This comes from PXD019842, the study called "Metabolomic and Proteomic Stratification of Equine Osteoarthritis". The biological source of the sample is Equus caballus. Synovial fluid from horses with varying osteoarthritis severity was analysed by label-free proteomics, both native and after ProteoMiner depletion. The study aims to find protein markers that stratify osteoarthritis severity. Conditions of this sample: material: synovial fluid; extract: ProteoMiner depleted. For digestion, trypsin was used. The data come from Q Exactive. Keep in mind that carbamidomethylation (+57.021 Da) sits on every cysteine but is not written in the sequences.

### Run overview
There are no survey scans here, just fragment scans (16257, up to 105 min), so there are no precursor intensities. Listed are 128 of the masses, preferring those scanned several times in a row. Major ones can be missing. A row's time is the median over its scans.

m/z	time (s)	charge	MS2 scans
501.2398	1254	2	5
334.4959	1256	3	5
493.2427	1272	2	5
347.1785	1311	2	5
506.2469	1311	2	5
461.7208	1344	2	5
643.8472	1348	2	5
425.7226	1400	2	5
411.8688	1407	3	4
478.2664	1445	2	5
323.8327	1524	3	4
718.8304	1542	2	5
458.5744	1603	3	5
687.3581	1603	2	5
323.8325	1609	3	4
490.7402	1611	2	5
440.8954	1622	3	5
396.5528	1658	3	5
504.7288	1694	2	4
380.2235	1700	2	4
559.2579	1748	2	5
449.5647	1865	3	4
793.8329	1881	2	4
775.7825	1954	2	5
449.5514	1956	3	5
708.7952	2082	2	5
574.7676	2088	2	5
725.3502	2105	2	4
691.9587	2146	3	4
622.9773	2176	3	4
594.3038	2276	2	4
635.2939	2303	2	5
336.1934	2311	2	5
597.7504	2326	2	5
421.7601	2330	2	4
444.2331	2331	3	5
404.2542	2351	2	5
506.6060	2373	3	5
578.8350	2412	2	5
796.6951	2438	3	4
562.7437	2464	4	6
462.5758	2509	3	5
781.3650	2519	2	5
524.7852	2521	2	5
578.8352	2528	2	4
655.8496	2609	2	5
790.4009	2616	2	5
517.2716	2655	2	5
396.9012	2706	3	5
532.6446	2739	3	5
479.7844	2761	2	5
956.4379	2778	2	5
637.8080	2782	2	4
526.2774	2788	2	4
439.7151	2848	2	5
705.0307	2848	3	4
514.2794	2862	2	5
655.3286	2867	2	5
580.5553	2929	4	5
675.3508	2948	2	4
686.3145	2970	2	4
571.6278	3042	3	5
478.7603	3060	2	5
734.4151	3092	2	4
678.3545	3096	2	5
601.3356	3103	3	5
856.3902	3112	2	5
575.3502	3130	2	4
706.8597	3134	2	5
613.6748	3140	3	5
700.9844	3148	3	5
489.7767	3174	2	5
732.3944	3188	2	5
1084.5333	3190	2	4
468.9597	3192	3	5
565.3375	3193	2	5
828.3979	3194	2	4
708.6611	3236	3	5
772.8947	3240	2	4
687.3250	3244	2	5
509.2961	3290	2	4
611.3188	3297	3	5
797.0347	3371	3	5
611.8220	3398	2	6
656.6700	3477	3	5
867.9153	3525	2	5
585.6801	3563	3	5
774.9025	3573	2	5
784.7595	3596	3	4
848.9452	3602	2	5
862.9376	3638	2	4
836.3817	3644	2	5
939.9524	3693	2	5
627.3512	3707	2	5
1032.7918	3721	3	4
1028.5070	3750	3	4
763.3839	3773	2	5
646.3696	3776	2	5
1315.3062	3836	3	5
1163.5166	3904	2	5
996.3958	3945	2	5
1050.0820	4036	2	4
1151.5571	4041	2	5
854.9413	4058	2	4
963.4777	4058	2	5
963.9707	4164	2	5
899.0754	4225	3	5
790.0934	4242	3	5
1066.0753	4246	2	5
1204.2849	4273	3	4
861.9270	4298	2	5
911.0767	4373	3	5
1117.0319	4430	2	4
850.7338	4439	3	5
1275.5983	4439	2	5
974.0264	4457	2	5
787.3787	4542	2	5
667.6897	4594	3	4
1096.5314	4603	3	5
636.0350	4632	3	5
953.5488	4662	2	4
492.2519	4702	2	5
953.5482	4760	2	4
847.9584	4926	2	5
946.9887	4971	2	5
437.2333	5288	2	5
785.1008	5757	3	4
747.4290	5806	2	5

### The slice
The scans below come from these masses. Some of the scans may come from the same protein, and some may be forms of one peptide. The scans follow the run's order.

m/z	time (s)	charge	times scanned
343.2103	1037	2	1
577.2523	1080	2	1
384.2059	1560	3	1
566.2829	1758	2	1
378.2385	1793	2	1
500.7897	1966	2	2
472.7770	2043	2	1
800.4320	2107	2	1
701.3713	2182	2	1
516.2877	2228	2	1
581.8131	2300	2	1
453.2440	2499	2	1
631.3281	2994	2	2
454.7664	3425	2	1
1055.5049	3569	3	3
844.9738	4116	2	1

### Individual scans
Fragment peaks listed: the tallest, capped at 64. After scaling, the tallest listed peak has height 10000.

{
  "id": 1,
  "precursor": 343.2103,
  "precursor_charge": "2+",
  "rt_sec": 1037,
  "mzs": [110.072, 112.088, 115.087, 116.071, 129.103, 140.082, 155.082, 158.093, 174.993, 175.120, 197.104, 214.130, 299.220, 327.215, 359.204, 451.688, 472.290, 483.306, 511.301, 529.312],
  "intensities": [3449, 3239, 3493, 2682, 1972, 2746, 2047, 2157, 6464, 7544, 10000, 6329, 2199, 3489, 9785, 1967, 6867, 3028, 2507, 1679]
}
Candidate: not identified

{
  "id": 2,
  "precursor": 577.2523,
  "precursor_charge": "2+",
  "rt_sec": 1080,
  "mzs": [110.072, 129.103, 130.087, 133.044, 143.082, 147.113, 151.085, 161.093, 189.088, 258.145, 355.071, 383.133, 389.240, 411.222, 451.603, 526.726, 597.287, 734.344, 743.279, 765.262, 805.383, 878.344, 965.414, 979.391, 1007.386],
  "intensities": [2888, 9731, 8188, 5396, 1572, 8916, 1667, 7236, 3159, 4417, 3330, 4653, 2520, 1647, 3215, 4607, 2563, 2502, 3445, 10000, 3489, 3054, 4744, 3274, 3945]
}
Candidate: TSCAHADLEK + a sodium ion in place of a proton (+21.982 Da) (site open) (good, 90%)
From: Complement C5 (C5, A0A9L0RMF3)
Labelled peaks:
110.07 immonium H
129.10 y1-H2O+
130.09 y1-NH3+
133.04 immonium C(cam)
147.11 y1+
161.09 a2+
189.09 b2+
258.15 y2-H2O+
383.13 b7++
389.24 y3+
526.73 y9++
597.29 y5+
734.34 y6+
765.26 b7+
805.38 y7+
878.34 b8+
965.41 y8+
979.39 a9+
1007.39 b9+

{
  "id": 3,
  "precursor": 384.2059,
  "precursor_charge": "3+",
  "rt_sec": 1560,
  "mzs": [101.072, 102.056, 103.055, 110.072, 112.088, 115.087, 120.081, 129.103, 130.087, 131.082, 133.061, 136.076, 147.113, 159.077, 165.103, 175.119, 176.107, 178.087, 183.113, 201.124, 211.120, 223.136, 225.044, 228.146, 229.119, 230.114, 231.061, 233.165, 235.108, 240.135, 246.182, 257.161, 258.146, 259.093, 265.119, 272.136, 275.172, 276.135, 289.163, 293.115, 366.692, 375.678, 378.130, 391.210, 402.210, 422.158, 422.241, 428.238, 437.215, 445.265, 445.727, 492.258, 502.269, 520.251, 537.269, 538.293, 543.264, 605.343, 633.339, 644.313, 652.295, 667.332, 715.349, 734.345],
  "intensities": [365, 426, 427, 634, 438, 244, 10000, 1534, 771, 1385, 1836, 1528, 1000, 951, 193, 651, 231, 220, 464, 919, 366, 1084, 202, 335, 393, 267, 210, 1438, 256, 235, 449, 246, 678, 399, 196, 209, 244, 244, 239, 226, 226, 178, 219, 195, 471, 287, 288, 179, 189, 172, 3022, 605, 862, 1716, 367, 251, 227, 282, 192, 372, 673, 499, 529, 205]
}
Candidate: FLSAATDRNR (firm, 99%)
From: Complement C3 (C3, A0A9L0RG95)
Labelled peaks:
112.09 immonium R-NH3
120.08 immonium F
131.08 int. SA-CO
159.08 int. SA
175.12 y1+
183.11 int. LS-H2O
201.12 int. LS
223.14 y3++
230.11 int. SAA
233.17 a2+
272.14 y2-NH3+
289.16 y2+
366.69 y6++
402.21 y7++
428.24 y3-NH3+
437.22 y8-NH3++
445.27 y3+
445.73 y8++
502.27 y9++
543.26 y4-NH3+
644.31 y5-NH3+
715.35 y6-NH3+

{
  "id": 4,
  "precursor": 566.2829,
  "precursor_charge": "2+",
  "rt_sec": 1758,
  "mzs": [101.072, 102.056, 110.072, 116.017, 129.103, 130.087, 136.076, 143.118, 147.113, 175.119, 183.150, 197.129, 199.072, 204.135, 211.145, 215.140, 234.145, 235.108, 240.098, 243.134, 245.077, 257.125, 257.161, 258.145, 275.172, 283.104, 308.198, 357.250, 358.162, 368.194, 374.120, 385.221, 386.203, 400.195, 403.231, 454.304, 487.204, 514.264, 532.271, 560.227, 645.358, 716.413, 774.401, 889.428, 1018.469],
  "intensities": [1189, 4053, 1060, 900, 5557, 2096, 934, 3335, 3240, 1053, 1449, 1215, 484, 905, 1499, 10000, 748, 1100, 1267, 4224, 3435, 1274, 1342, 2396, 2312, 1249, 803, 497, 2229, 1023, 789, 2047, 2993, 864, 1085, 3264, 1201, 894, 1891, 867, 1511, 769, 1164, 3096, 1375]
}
Candidate: LEDELEQQK (firm, 99%)
From: AIG1-type G domain-containing protein (A0A3Q2L588)
Labelled peaks:
101.07 immonium Q
102.06 immonium E
129.10 y1-H2O+
130.09 y1-NH3+
147.11 y1+
215.14 a2+
243.13 b2+
245.08 int. ED
257.13 int. QQ
257.16 y2-H2O+
258.15 y2-NH3+
275.17 y2+
358.16 b3+
374.12 int. EDE
385.22 y3-H2O+
386.20 y3-NH3+
403.23 y3+
487.20 b4+
514.26 y4-H2O+
532.27 y4+
645.36 y5+
774.40 y6+
889.43 y7+
1018.47 y8+

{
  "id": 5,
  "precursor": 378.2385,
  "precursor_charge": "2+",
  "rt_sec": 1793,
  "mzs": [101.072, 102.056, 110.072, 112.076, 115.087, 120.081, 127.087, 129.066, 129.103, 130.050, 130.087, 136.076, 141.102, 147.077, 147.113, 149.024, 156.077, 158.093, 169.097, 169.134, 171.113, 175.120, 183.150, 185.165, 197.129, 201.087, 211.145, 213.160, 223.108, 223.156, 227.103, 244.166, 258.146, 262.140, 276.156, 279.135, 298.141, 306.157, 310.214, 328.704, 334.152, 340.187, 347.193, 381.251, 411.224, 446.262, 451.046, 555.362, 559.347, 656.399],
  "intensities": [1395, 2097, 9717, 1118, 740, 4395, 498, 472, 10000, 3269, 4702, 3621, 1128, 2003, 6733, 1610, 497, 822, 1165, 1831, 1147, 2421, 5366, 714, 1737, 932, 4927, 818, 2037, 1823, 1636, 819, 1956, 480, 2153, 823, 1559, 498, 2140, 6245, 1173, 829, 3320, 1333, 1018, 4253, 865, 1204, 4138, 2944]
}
Candidate: VPLVAEK (firm, 99%)
From: Glycine--tRNA ligase (GARS1, F7CMB4)
Labelled peaks:
102.06 immonium E
129.10 y1-H2O+
130.09 y1-NH3+
147.11 y1+
169.13 a2+
197.13 b2+
258.15 y2-H2O+
276.16 y2+
310.21 b3+
328.70 y6++
347.19 y3+
381.25 int. PLVA
446.26 y4+
559.35 y5+
656.40 y6+

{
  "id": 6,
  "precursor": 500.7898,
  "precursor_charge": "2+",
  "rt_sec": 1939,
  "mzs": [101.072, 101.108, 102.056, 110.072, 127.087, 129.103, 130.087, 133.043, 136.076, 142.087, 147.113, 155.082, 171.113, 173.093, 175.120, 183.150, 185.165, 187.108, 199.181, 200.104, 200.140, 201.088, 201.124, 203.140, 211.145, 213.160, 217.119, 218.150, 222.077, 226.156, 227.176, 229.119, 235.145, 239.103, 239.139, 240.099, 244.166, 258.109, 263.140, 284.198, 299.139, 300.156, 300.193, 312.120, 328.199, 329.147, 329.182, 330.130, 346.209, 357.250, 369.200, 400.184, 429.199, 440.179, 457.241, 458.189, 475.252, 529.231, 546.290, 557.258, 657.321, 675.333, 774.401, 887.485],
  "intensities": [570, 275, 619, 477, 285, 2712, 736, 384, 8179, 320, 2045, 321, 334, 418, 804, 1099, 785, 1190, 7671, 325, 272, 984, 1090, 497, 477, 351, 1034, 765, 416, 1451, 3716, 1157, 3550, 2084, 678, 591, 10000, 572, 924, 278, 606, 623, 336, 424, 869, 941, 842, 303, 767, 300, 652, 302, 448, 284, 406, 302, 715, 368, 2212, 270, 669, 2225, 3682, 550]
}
Candidate: LLVEAEQAK (firm, 99%)
From: Hyaluronan and proteoglycan link protein 1 (HAPLN1, Q28381)
Labelled peaks:
101.07 immonium Q
101.11 immonium K
102.06 immonium E
129.10 y1-H2O+
130.09 y1-NH3+
147.11 y1+
199.18 a2+
200.14 y2-H2O+
201.12 y2-NH3+
218.15 y2+
227.18 b2+
300.16 int. VEA
312.12 int. EAE-H2O
328.20 y3-H2O+
329.15 int. AEQ
329.18 y3-NH3+
330.13 int. EAE
346.21 y3+
400.18 int. AEQA
429.20 int. VEAE
457.24 y4-H2O+
458.19 int. EAEQ
475.25 y4+
546.29 y5+
657.32 y6-H2O+
675.33 y6+
774.40 y7+
887.49 y8+

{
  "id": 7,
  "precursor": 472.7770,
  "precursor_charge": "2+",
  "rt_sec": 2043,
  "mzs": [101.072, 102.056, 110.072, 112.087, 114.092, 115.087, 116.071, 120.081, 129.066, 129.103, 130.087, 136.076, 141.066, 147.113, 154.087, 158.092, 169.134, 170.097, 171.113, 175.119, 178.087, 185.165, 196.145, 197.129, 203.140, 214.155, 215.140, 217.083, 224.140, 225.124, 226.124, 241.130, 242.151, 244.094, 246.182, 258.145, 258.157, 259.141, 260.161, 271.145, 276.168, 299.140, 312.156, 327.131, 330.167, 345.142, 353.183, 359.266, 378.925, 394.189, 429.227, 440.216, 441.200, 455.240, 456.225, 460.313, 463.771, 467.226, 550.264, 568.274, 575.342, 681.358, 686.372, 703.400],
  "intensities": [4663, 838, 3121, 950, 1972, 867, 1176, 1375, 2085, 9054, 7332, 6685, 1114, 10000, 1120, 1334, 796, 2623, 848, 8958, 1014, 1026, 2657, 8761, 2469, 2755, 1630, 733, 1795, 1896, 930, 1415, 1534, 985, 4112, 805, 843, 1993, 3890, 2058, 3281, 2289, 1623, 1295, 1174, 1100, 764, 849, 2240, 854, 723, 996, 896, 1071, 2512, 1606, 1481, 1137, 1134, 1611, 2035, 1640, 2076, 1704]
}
Candidate: QLQDTLVK (firm, 99%)
From: Fibrinogen beta chain (FGB, F6PH38)
Labelled peaks:
101.07 a1+
129.10 y1-H2O+
130.09 y1-NH3+
147.11 y1+
214.16 a2+
224.14 b2-H2O+
225.12 b2-NH3+
242.15 b2+
246.18 y2+
312.16 int. DTL-H2O
327.13 int. QDT-H2O
330.17 int. DTL
345.14 int. QDT
353.18 b3-NH3+
359.27 y3+
460.31 y4+
463.77 prec-H2O++
467.23 b4-H2O+
568.27 b5-H2O+
575.34 y5+
681.36 b6-H2O+
686.37 y6-NH3+
703.40 y6+

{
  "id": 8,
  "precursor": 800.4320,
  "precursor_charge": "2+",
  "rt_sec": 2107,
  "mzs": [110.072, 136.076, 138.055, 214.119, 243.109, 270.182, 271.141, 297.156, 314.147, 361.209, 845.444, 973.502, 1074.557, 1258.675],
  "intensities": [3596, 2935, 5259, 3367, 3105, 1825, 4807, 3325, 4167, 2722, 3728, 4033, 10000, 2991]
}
Candidate: VNGAAITQGVQTTRPS (good, 90%)
From: Immmunoglobulin lambda light chain variable region (IGL, A0A0A1E487)
Labelled peaks:
214.12 b2+
243.11 int. NGA
271.14 b3+
314.15 int. NGAA
845.44 y8+
973.50 y9+
1074.56 y10+
1258.68 y12+

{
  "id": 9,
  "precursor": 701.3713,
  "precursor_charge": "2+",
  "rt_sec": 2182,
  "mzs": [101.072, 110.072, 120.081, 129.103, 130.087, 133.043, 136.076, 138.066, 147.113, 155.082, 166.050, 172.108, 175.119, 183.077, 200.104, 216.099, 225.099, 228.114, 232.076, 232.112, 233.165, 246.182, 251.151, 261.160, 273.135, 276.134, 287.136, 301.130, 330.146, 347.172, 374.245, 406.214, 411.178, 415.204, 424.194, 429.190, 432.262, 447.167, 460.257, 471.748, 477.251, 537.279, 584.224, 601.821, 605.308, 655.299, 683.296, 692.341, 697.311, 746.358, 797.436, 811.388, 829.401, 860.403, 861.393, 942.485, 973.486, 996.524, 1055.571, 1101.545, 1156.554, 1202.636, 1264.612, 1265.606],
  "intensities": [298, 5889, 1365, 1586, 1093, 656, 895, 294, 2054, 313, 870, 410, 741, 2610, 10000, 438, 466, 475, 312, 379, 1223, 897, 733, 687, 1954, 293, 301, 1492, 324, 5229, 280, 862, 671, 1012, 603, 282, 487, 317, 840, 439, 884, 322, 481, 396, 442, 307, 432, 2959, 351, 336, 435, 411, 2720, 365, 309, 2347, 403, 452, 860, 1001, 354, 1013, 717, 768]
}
Candidate: AQFILHSQACVK (firm, 99%)
From: Complement C3 (C3, A0A9L0RG95)
Labelled peaks:
101.07 immonium Q
110.07 immonium H
120.08 immonium F
129.10 y1-H2O+
130.09 y1-NH3+
133.04 immonium C(cam)
147.11 y1+
172.11 a2+
183.08 b2-NH3+
200.10 b2+
216.10 int. SQ
225.10 int. HS
232.08 int. AC
233.17 int. FI-CO
246.18 y2+
251.15 int. LH
261.16 int. FI
276.13 int. QF
287.14 int. SQA
330.15 b3-NH3+
347.17 b3+
374.25 int. FIL
406.21 y3+
415.20 y7++
424.19 int. HSQA
432.26 a4+
447.17 int. SQAC
460.26 b4+
471.75 y8++
477.25 y4+
601.82 y10++
605.31 y5+
692.34 y6+
797.44 b7+
811.39 y7-H2O+
829.40 y7+
942.49 y8+
996.52 b9+
1055.57 y9+
1156.55 b10+
1202.64 y10+
Further peaks fit a co-eluting peptide: HYQINQQWER/2 at m/z 701.34, with y1+ 175.12, b2+ 301.13, b3+ 429.19, y5+ 746.36, y6+ 860.40, y7+ 973.49, y8+ 1101.55, y9+ 1264.61

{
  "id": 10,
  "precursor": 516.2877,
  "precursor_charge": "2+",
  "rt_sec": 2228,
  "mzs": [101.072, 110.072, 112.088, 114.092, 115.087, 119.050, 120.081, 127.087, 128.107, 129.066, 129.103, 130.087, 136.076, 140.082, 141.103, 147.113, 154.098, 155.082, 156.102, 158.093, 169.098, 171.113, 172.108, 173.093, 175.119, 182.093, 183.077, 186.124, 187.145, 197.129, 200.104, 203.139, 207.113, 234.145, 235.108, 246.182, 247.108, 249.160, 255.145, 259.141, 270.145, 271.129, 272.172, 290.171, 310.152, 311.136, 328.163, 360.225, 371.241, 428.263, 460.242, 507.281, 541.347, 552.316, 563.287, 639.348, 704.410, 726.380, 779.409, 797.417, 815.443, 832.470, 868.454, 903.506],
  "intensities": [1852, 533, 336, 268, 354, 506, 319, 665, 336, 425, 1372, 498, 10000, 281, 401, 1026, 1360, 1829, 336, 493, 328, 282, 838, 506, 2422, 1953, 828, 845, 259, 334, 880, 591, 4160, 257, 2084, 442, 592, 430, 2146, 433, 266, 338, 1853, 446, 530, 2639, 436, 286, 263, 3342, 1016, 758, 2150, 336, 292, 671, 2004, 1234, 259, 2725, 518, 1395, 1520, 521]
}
Candidate: QAQYLGVPR (firm, 99%)
From: adenosylhomocysteinase (LOC100069299, A0A3Q2HUY8)
Labelled peaks:
101.07 a1+
112.09 immonium R-NH3
136.08 immonium Y
158.09 y1-NH3+
171.11 int. LG
172.11 a2+
175.12 y1+
182.09 b2-H2O+
183.08 b2-NH3+
197.13 int. VP
200.10 b2+
255.15 y2-NH3+
272.17 y2+
310.15 b3-H2O+
311.14 b3-NH3+
328.16 b3+
371.24 y3+
428.26 y4+
507.28 prec-H2O++
541.35 y5+
704.41 y6+
815.44 y7-NH3+
832.47 y7+
903.51 y8+
Further peaks fit a co-eluting peptide: YAASSYLTR/2 at m/z 516.26, with b2+ 235.11, y4+ 552.32, y5+ 639.35, y6+ 726.38, y7+ 797.42, y8+ 868.45

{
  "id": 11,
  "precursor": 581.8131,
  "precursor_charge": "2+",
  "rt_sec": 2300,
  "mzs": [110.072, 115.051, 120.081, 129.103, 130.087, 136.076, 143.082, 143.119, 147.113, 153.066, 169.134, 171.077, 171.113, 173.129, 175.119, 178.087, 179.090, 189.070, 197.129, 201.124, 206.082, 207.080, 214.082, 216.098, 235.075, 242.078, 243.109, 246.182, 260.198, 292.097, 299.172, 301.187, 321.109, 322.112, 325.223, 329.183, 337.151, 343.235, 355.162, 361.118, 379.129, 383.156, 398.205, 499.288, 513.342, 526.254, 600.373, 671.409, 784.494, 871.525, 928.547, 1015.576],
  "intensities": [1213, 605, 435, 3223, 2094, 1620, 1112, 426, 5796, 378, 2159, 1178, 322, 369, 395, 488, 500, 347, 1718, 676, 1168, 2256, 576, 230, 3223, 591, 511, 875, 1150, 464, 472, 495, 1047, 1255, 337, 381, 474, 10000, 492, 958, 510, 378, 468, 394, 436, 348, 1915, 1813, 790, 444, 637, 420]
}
Candidate: M[Oxidation]SGSLASGIPVK (firm, 99%)
From: C4a anaphylatoxin (LOC100059239, A0A9L0R7H5)
Labelled peaks:
129.10 y1-H2O+
130.09 y1-NH3+
143.12 int. GI-CO
147.11 y1+
169.13 int. PV-CO
171.08 b2-CH4SO+
171.11 int. GI
173.13 int. SL-CO
197.13 int. PV
201.12 int. SL
207.08 a2+
216.10 int. ASG
235.08 b2+
246.18 y2+
292.10 b3+
325.22 y3-H2O+
329.18 int. GSLA
343.24 y3+
361.12 b4-H2O+
379.13 b4+
499.29 y11-H2O++
513.34 y5+
600.37 y6+
671.41 y7+
784.49 y8+
871.53 y9+
928.55 y10+
1015.58 y11+

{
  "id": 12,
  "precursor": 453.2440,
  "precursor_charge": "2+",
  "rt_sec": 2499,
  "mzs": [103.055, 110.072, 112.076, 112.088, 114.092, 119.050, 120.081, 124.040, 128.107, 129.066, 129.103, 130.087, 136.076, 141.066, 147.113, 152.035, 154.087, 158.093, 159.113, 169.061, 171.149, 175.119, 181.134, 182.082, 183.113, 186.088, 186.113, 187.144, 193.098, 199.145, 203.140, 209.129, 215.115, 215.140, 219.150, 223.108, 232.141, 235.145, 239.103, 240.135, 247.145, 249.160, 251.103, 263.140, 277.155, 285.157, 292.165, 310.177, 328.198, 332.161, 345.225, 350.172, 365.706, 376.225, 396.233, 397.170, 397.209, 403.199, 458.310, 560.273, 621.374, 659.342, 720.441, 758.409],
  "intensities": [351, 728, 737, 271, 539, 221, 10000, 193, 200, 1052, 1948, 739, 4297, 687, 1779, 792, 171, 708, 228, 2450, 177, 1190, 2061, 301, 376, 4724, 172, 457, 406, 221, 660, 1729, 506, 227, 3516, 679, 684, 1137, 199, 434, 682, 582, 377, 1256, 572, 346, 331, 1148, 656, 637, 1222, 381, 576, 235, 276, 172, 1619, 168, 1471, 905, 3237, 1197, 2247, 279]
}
Candidate: FVVYSYK (firm, 99%)
From: Glia maturation factor gamma (GMFG, A0A3Q2HNJ9)
Labelled peaks:
120.08 immonium F
129.10 y1-H2O+
130.09 y1-NH3+
136.08 immonium Y
147.11 y1+
219.15 a2+
247.15 b2+
292.17 y2-H2O+
310.18 y2+
332.16 int. VYS-H2O
350.17 int. VYS
397.21 y3+
560.27 y4+
659.34 y5+
758.41 y6+
Further peaks fit a co-eluting peptide: GQVYILGR/2 at m/z 453.27, with y1+ 175.12, b2+ 186.09, y2+ 232.14, b3+ 285.16, y3+ 345.23, y4+ 458.31, y5+ 621.37, y6+ 720.44

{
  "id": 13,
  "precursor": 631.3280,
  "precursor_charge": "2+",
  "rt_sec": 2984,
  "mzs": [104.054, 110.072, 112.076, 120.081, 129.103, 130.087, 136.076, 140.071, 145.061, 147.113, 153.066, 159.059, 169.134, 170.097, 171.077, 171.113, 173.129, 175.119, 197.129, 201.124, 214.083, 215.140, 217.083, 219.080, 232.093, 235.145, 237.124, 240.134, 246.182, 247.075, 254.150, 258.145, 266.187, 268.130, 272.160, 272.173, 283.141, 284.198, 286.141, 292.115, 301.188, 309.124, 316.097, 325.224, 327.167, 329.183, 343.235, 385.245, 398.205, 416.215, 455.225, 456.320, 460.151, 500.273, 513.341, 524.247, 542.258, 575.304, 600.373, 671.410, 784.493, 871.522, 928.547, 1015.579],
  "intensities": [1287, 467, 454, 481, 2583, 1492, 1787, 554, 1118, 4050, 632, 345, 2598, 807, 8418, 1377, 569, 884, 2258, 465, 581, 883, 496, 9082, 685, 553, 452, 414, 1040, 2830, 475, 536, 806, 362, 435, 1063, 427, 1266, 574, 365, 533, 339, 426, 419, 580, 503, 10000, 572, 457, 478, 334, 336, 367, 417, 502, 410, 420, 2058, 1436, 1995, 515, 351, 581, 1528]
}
Against scan 11, this peptide measures about 99.03 Da heavier. Shared peaks include that scan's y3+, y5+, y6+, y7+, y8+, y9+, y10+ and y11+.
Candidate: DMSGSLASGIPVK (firm, 99%)
From: C4a anaphylatoxin (LOC100059239, A0A9L0R7H5)
Labelled peaks:
104.05 immonium M
129.10 y1-H2O+
130.09 y1-NH3+
145.06 int. SG
147.11 y1+
169.13 int. PV-CO
171.11 int. GI
173.13 int. SL-CO
197.13 int. PV
201.12 int. SL
214.08 int. SGS-H2O
219.08 a2+
232.09 int. SGS
240.13 int. GSL-H2O
246.18 y2+
247.08 b2+
254.15 int. SLA-H2O
258.15 int. GSL
272.16 int. SLA
316.10 b3-H2O+
325.22 y3-H2O+
329.18 int. GSLA
343.24 y3+
456.32 y4+
460.15 b5-H2O+
513.34 y5+
600.37 y6+
671.41 y7+
784.49 y8+
871.52 y9+
928.55 y10+
1015.58 y11+

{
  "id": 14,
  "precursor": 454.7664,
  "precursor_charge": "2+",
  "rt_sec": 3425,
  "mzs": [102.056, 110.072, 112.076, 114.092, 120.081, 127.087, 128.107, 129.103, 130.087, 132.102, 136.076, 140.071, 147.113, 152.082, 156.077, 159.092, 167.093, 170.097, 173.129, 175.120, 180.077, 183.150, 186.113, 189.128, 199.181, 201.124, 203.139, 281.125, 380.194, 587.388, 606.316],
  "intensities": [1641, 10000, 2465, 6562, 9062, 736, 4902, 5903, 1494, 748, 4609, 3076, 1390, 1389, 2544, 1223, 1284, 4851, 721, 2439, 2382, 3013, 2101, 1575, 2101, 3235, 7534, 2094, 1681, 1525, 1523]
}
Candidate: none found

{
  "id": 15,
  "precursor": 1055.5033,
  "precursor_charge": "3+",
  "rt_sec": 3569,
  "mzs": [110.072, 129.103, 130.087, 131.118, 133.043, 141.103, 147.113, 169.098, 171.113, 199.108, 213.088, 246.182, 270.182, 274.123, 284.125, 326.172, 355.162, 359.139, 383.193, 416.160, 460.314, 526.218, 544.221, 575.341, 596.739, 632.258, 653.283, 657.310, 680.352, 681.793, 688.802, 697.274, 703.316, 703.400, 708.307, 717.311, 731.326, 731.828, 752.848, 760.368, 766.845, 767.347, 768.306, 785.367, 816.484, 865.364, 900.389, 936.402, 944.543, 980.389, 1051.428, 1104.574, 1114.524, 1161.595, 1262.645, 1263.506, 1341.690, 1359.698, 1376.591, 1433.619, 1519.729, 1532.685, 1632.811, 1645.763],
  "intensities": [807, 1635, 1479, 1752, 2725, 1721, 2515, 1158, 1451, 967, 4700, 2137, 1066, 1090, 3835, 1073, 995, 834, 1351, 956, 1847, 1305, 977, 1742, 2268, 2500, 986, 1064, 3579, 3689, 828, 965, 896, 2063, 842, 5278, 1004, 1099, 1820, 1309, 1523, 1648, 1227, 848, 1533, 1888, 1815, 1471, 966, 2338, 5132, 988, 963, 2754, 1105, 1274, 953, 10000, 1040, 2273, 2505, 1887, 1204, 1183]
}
Against scan 7, this peptide measures about 2219.95 Da heavier. Shared peaks include scan 7's y1+, y2+, y4+, y5+ and y6+.
Candidate: APDAGGCVHADPDLGVLCPTGCQLQDTLVK (firm, 99%)
From: Fibrinogen beta chain (FGB, F6PH38)
Labelled peaks:
110.07 immonium H
129.10 y1-H2O+
130.09 y1-NH3+
133.04 immonium C(cam)
141.10 a2+
147.11 y1+
169.10 b2+
171.11 int. LG
199.11 int. PT
213.09 int. PD
246.18 y2+
270.18 int. LGV
274.12 int. LC
284.13 b3+
326.17 int. PDL
355.16 b4+
359.14 int. CPT
383.19 int. PDLG
416.16 int. CPTG
460.31 y4+
526.22 b11++
544.22 int. PTGCQ
575.34 y5+
632.26 b13++
680.35 y12++
688.80 b14++
703.40 y6+
708.31 b15-H2O++
717.31 b15++
760.37 y13++
766.85 b16++
767.35 b16++ M+1
816.48 y7+
865.36 b9+
936.40 b10+
944.54 y8+
1051.43 b11+
1104.57 y9+
1161.60 y10+
1262.65 y11+
1263.51 b13+
1341.69 y12-H2O+
1359.70 y12+
1376.59 b14+
1433.62 b15+
1519.73 y13+
1532.69 b16+
1632.81 y14+
1645.76 b17+

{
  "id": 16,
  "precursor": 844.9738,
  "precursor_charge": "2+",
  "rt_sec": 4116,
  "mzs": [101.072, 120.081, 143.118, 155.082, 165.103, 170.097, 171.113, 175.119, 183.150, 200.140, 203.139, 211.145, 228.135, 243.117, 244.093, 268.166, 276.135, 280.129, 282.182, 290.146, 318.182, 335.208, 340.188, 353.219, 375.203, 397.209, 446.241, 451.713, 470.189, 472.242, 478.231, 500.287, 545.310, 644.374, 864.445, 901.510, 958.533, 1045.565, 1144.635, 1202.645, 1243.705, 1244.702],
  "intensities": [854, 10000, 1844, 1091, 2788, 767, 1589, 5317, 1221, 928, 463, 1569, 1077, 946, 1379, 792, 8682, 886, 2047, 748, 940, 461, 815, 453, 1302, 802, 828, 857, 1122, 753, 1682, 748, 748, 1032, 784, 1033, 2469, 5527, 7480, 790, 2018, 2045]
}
Candidate: GIFQVVSGGTVLQLDR (firm, 99%)
From: Complement C1q subcomponent subunit A (C1QA, A0A9L0RPF6)
Labelled peaks:
101.07 immonium Q
120.08 immonium F
143.12 a2+
171.11 b2+
175.12 y1+
200.14 int. QV-CO
228.14 int. QV
276.14 int. FQ
290.15 y2+
318.18 b3+
375.20 int. FQV
446.24 b4+
545.31 b5+
644.37 b6+
901.51 y8+
958.53 y9+
1045.57 b11+
1144.64 y11+
1243.71 y12+
1244.70 y12+ M+1

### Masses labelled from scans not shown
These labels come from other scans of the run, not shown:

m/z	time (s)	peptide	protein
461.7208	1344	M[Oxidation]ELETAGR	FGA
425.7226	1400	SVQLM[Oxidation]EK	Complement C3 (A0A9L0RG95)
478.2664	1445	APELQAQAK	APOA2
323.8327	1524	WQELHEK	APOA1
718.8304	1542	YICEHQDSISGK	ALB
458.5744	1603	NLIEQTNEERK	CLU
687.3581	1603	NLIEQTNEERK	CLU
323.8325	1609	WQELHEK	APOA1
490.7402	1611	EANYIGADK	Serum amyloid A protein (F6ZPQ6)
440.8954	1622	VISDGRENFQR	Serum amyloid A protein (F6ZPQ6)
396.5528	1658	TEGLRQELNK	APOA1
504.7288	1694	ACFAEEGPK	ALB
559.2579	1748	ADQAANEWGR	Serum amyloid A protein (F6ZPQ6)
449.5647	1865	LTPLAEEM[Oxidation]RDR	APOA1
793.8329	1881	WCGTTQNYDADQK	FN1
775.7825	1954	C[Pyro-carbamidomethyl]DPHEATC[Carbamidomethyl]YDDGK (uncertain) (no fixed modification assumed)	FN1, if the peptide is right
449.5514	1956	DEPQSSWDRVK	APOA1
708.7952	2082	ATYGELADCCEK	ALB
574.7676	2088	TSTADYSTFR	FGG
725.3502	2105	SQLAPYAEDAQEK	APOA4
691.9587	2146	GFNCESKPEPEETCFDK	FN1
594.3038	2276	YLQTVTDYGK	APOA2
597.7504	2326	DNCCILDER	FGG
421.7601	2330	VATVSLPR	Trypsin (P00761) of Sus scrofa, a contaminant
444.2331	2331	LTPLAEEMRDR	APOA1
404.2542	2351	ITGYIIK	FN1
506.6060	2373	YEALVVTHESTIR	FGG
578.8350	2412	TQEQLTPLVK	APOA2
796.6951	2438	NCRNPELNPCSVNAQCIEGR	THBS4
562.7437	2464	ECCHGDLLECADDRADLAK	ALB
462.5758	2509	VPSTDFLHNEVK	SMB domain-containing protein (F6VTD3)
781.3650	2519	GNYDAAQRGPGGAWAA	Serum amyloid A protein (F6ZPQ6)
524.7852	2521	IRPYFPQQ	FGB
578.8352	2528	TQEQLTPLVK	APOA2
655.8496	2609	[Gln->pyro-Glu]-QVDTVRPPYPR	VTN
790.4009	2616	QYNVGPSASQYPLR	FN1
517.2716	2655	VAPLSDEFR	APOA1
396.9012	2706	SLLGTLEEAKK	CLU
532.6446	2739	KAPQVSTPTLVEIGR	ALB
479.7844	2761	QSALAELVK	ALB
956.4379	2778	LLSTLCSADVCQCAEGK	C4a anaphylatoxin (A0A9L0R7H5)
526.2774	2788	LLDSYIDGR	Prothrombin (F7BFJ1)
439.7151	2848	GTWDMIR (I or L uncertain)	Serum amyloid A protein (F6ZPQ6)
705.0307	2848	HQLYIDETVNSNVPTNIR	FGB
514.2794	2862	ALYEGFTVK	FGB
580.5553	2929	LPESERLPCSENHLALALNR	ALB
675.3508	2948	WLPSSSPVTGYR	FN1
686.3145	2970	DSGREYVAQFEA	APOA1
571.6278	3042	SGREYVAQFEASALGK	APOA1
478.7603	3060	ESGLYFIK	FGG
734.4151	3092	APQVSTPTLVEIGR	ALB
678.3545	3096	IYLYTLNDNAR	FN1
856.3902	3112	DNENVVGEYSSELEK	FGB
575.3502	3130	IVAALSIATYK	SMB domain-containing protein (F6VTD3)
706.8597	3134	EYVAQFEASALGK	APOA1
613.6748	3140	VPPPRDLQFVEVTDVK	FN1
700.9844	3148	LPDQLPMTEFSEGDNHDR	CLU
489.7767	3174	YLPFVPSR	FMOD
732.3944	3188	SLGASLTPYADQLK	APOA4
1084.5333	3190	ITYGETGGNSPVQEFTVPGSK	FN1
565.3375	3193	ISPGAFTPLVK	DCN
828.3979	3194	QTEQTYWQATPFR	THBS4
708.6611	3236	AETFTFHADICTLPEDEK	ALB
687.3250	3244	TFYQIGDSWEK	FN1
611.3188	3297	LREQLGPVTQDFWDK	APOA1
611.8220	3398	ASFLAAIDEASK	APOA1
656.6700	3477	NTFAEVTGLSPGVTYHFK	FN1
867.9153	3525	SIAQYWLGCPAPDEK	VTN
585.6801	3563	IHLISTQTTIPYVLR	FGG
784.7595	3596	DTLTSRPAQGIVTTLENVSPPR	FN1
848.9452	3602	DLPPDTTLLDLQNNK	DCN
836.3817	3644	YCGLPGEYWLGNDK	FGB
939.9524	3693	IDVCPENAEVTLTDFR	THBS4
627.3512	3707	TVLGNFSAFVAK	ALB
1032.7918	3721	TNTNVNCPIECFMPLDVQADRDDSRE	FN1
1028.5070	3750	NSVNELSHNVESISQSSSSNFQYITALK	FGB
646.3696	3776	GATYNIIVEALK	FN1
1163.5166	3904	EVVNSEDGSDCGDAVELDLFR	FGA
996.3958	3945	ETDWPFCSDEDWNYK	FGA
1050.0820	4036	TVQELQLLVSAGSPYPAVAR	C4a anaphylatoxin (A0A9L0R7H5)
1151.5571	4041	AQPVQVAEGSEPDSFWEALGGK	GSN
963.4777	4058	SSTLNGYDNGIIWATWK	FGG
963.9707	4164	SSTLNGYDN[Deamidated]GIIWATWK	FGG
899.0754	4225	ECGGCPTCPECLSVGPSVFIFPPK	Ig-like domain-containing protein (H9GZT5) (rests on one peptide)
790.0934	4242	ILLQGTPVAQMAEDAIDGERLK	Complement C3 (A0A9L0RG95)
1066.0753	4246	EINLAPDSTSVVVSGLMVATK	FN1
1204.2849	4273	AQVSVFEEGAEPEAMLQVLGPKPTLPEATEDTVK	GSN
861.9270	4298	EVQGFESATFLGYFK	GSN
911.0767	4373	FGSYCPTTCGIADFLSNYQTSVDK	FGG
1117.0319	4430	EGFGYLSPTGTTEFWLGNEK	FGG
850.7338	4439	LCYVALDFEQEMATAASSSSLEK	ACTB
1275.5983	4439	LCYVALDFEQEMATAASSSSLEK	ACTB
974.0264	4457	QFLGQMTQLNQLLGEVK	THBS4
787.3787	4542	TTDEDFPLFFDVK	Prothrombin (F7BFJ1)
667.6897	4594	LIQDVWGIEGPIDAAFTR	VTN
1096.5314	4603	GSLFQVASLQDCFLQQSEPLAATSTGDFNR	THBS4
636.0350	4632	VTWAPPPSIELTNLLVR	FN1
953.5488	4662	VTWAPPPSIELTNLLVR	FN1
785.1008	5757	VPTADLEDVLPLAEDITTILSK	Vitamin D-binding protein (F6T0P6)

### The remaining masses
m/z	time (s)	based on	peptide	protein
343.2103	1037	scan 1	unknown	-
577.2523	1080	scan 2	TSCAHADLEK plus a sodium ion in place of a proton (+21.982 Da), site not determined	Complement C5 (A0A9L0RMF3)
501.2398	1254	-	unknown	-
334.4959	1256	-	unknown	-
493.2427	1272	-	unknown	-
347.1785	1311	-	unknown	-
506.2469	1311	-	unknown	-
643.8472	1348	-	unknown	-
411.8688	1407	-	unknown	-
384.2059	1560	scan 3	FLSAATDRNR	Complement C3 (A0A9L0RG95)
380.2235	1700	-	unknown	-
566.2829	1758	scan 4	LEDELEQQK	AIG1-type G domain-containing protein (A0A3Q2L588)
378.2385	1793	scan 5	VPLVAEK	GARS1
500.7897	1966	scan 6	LLVEAEQAK	HAPLN1
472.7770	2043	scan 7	QLQDTLVK	FGB
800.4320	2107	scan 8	VNGAAITQGVQTTRPS	IGL
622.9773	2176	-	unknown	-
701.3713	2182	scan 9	AQFILHSQACVK	Complement C3 (A0A9L0RG95)
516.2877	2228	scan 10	QAQYLGVPR	adenosylhomocysteinase (A0A3Q2HUY8)
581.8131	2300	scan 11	M[Oxidation]SGSLASGIPVK	C4a anaphylatoxin (A0A9L0R7H5)
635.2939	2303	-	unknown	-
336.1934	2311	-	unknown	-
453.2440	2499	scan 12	FVVYSYK	GMFG
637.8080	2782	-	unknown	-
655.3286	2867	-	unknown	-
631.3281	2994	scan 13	DMSGSLASGIPVK	C4a anaphylatoxin (A0A9L0R7H5)
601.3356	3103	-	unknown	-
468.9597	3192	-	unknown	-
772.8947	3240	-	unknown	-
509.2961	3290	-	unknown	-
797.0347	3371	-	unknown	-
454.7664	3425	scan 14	unknown	-
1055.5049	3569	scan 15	APDAGGCVHADPDLGVLCPTGCQLQDTLVK	FGB
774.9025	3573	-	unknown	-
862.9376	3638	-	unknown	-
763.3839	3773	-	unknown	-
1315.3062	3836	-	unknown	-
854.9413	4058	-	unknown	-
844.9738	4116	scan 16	GIFQVVSGGTVLQLDR	C1QA
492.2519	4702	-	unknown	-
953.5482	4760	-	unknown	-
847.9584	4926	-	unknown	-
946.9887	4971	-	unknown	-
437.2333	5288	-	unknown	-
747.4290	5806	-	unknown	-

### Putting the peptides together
- Scans 3 and 9: 2 peptides of Complement C3 (C3, A0A9L0RG95). These scans cover residues 784-795 and 1283-1292 of its 1736 residues.
- Scans 7 and 15: 2 peptides of Fibrinogen beta chain (FGB, F6PH38). These scans cover residues 93-122 of its 495 residues.
- Scans 11 and 13: 2 peptides of C4a anaphylatoxin (LOC100059239, A0A9L0R7H5). These scans cover residues 392-404 of its 1744 residues.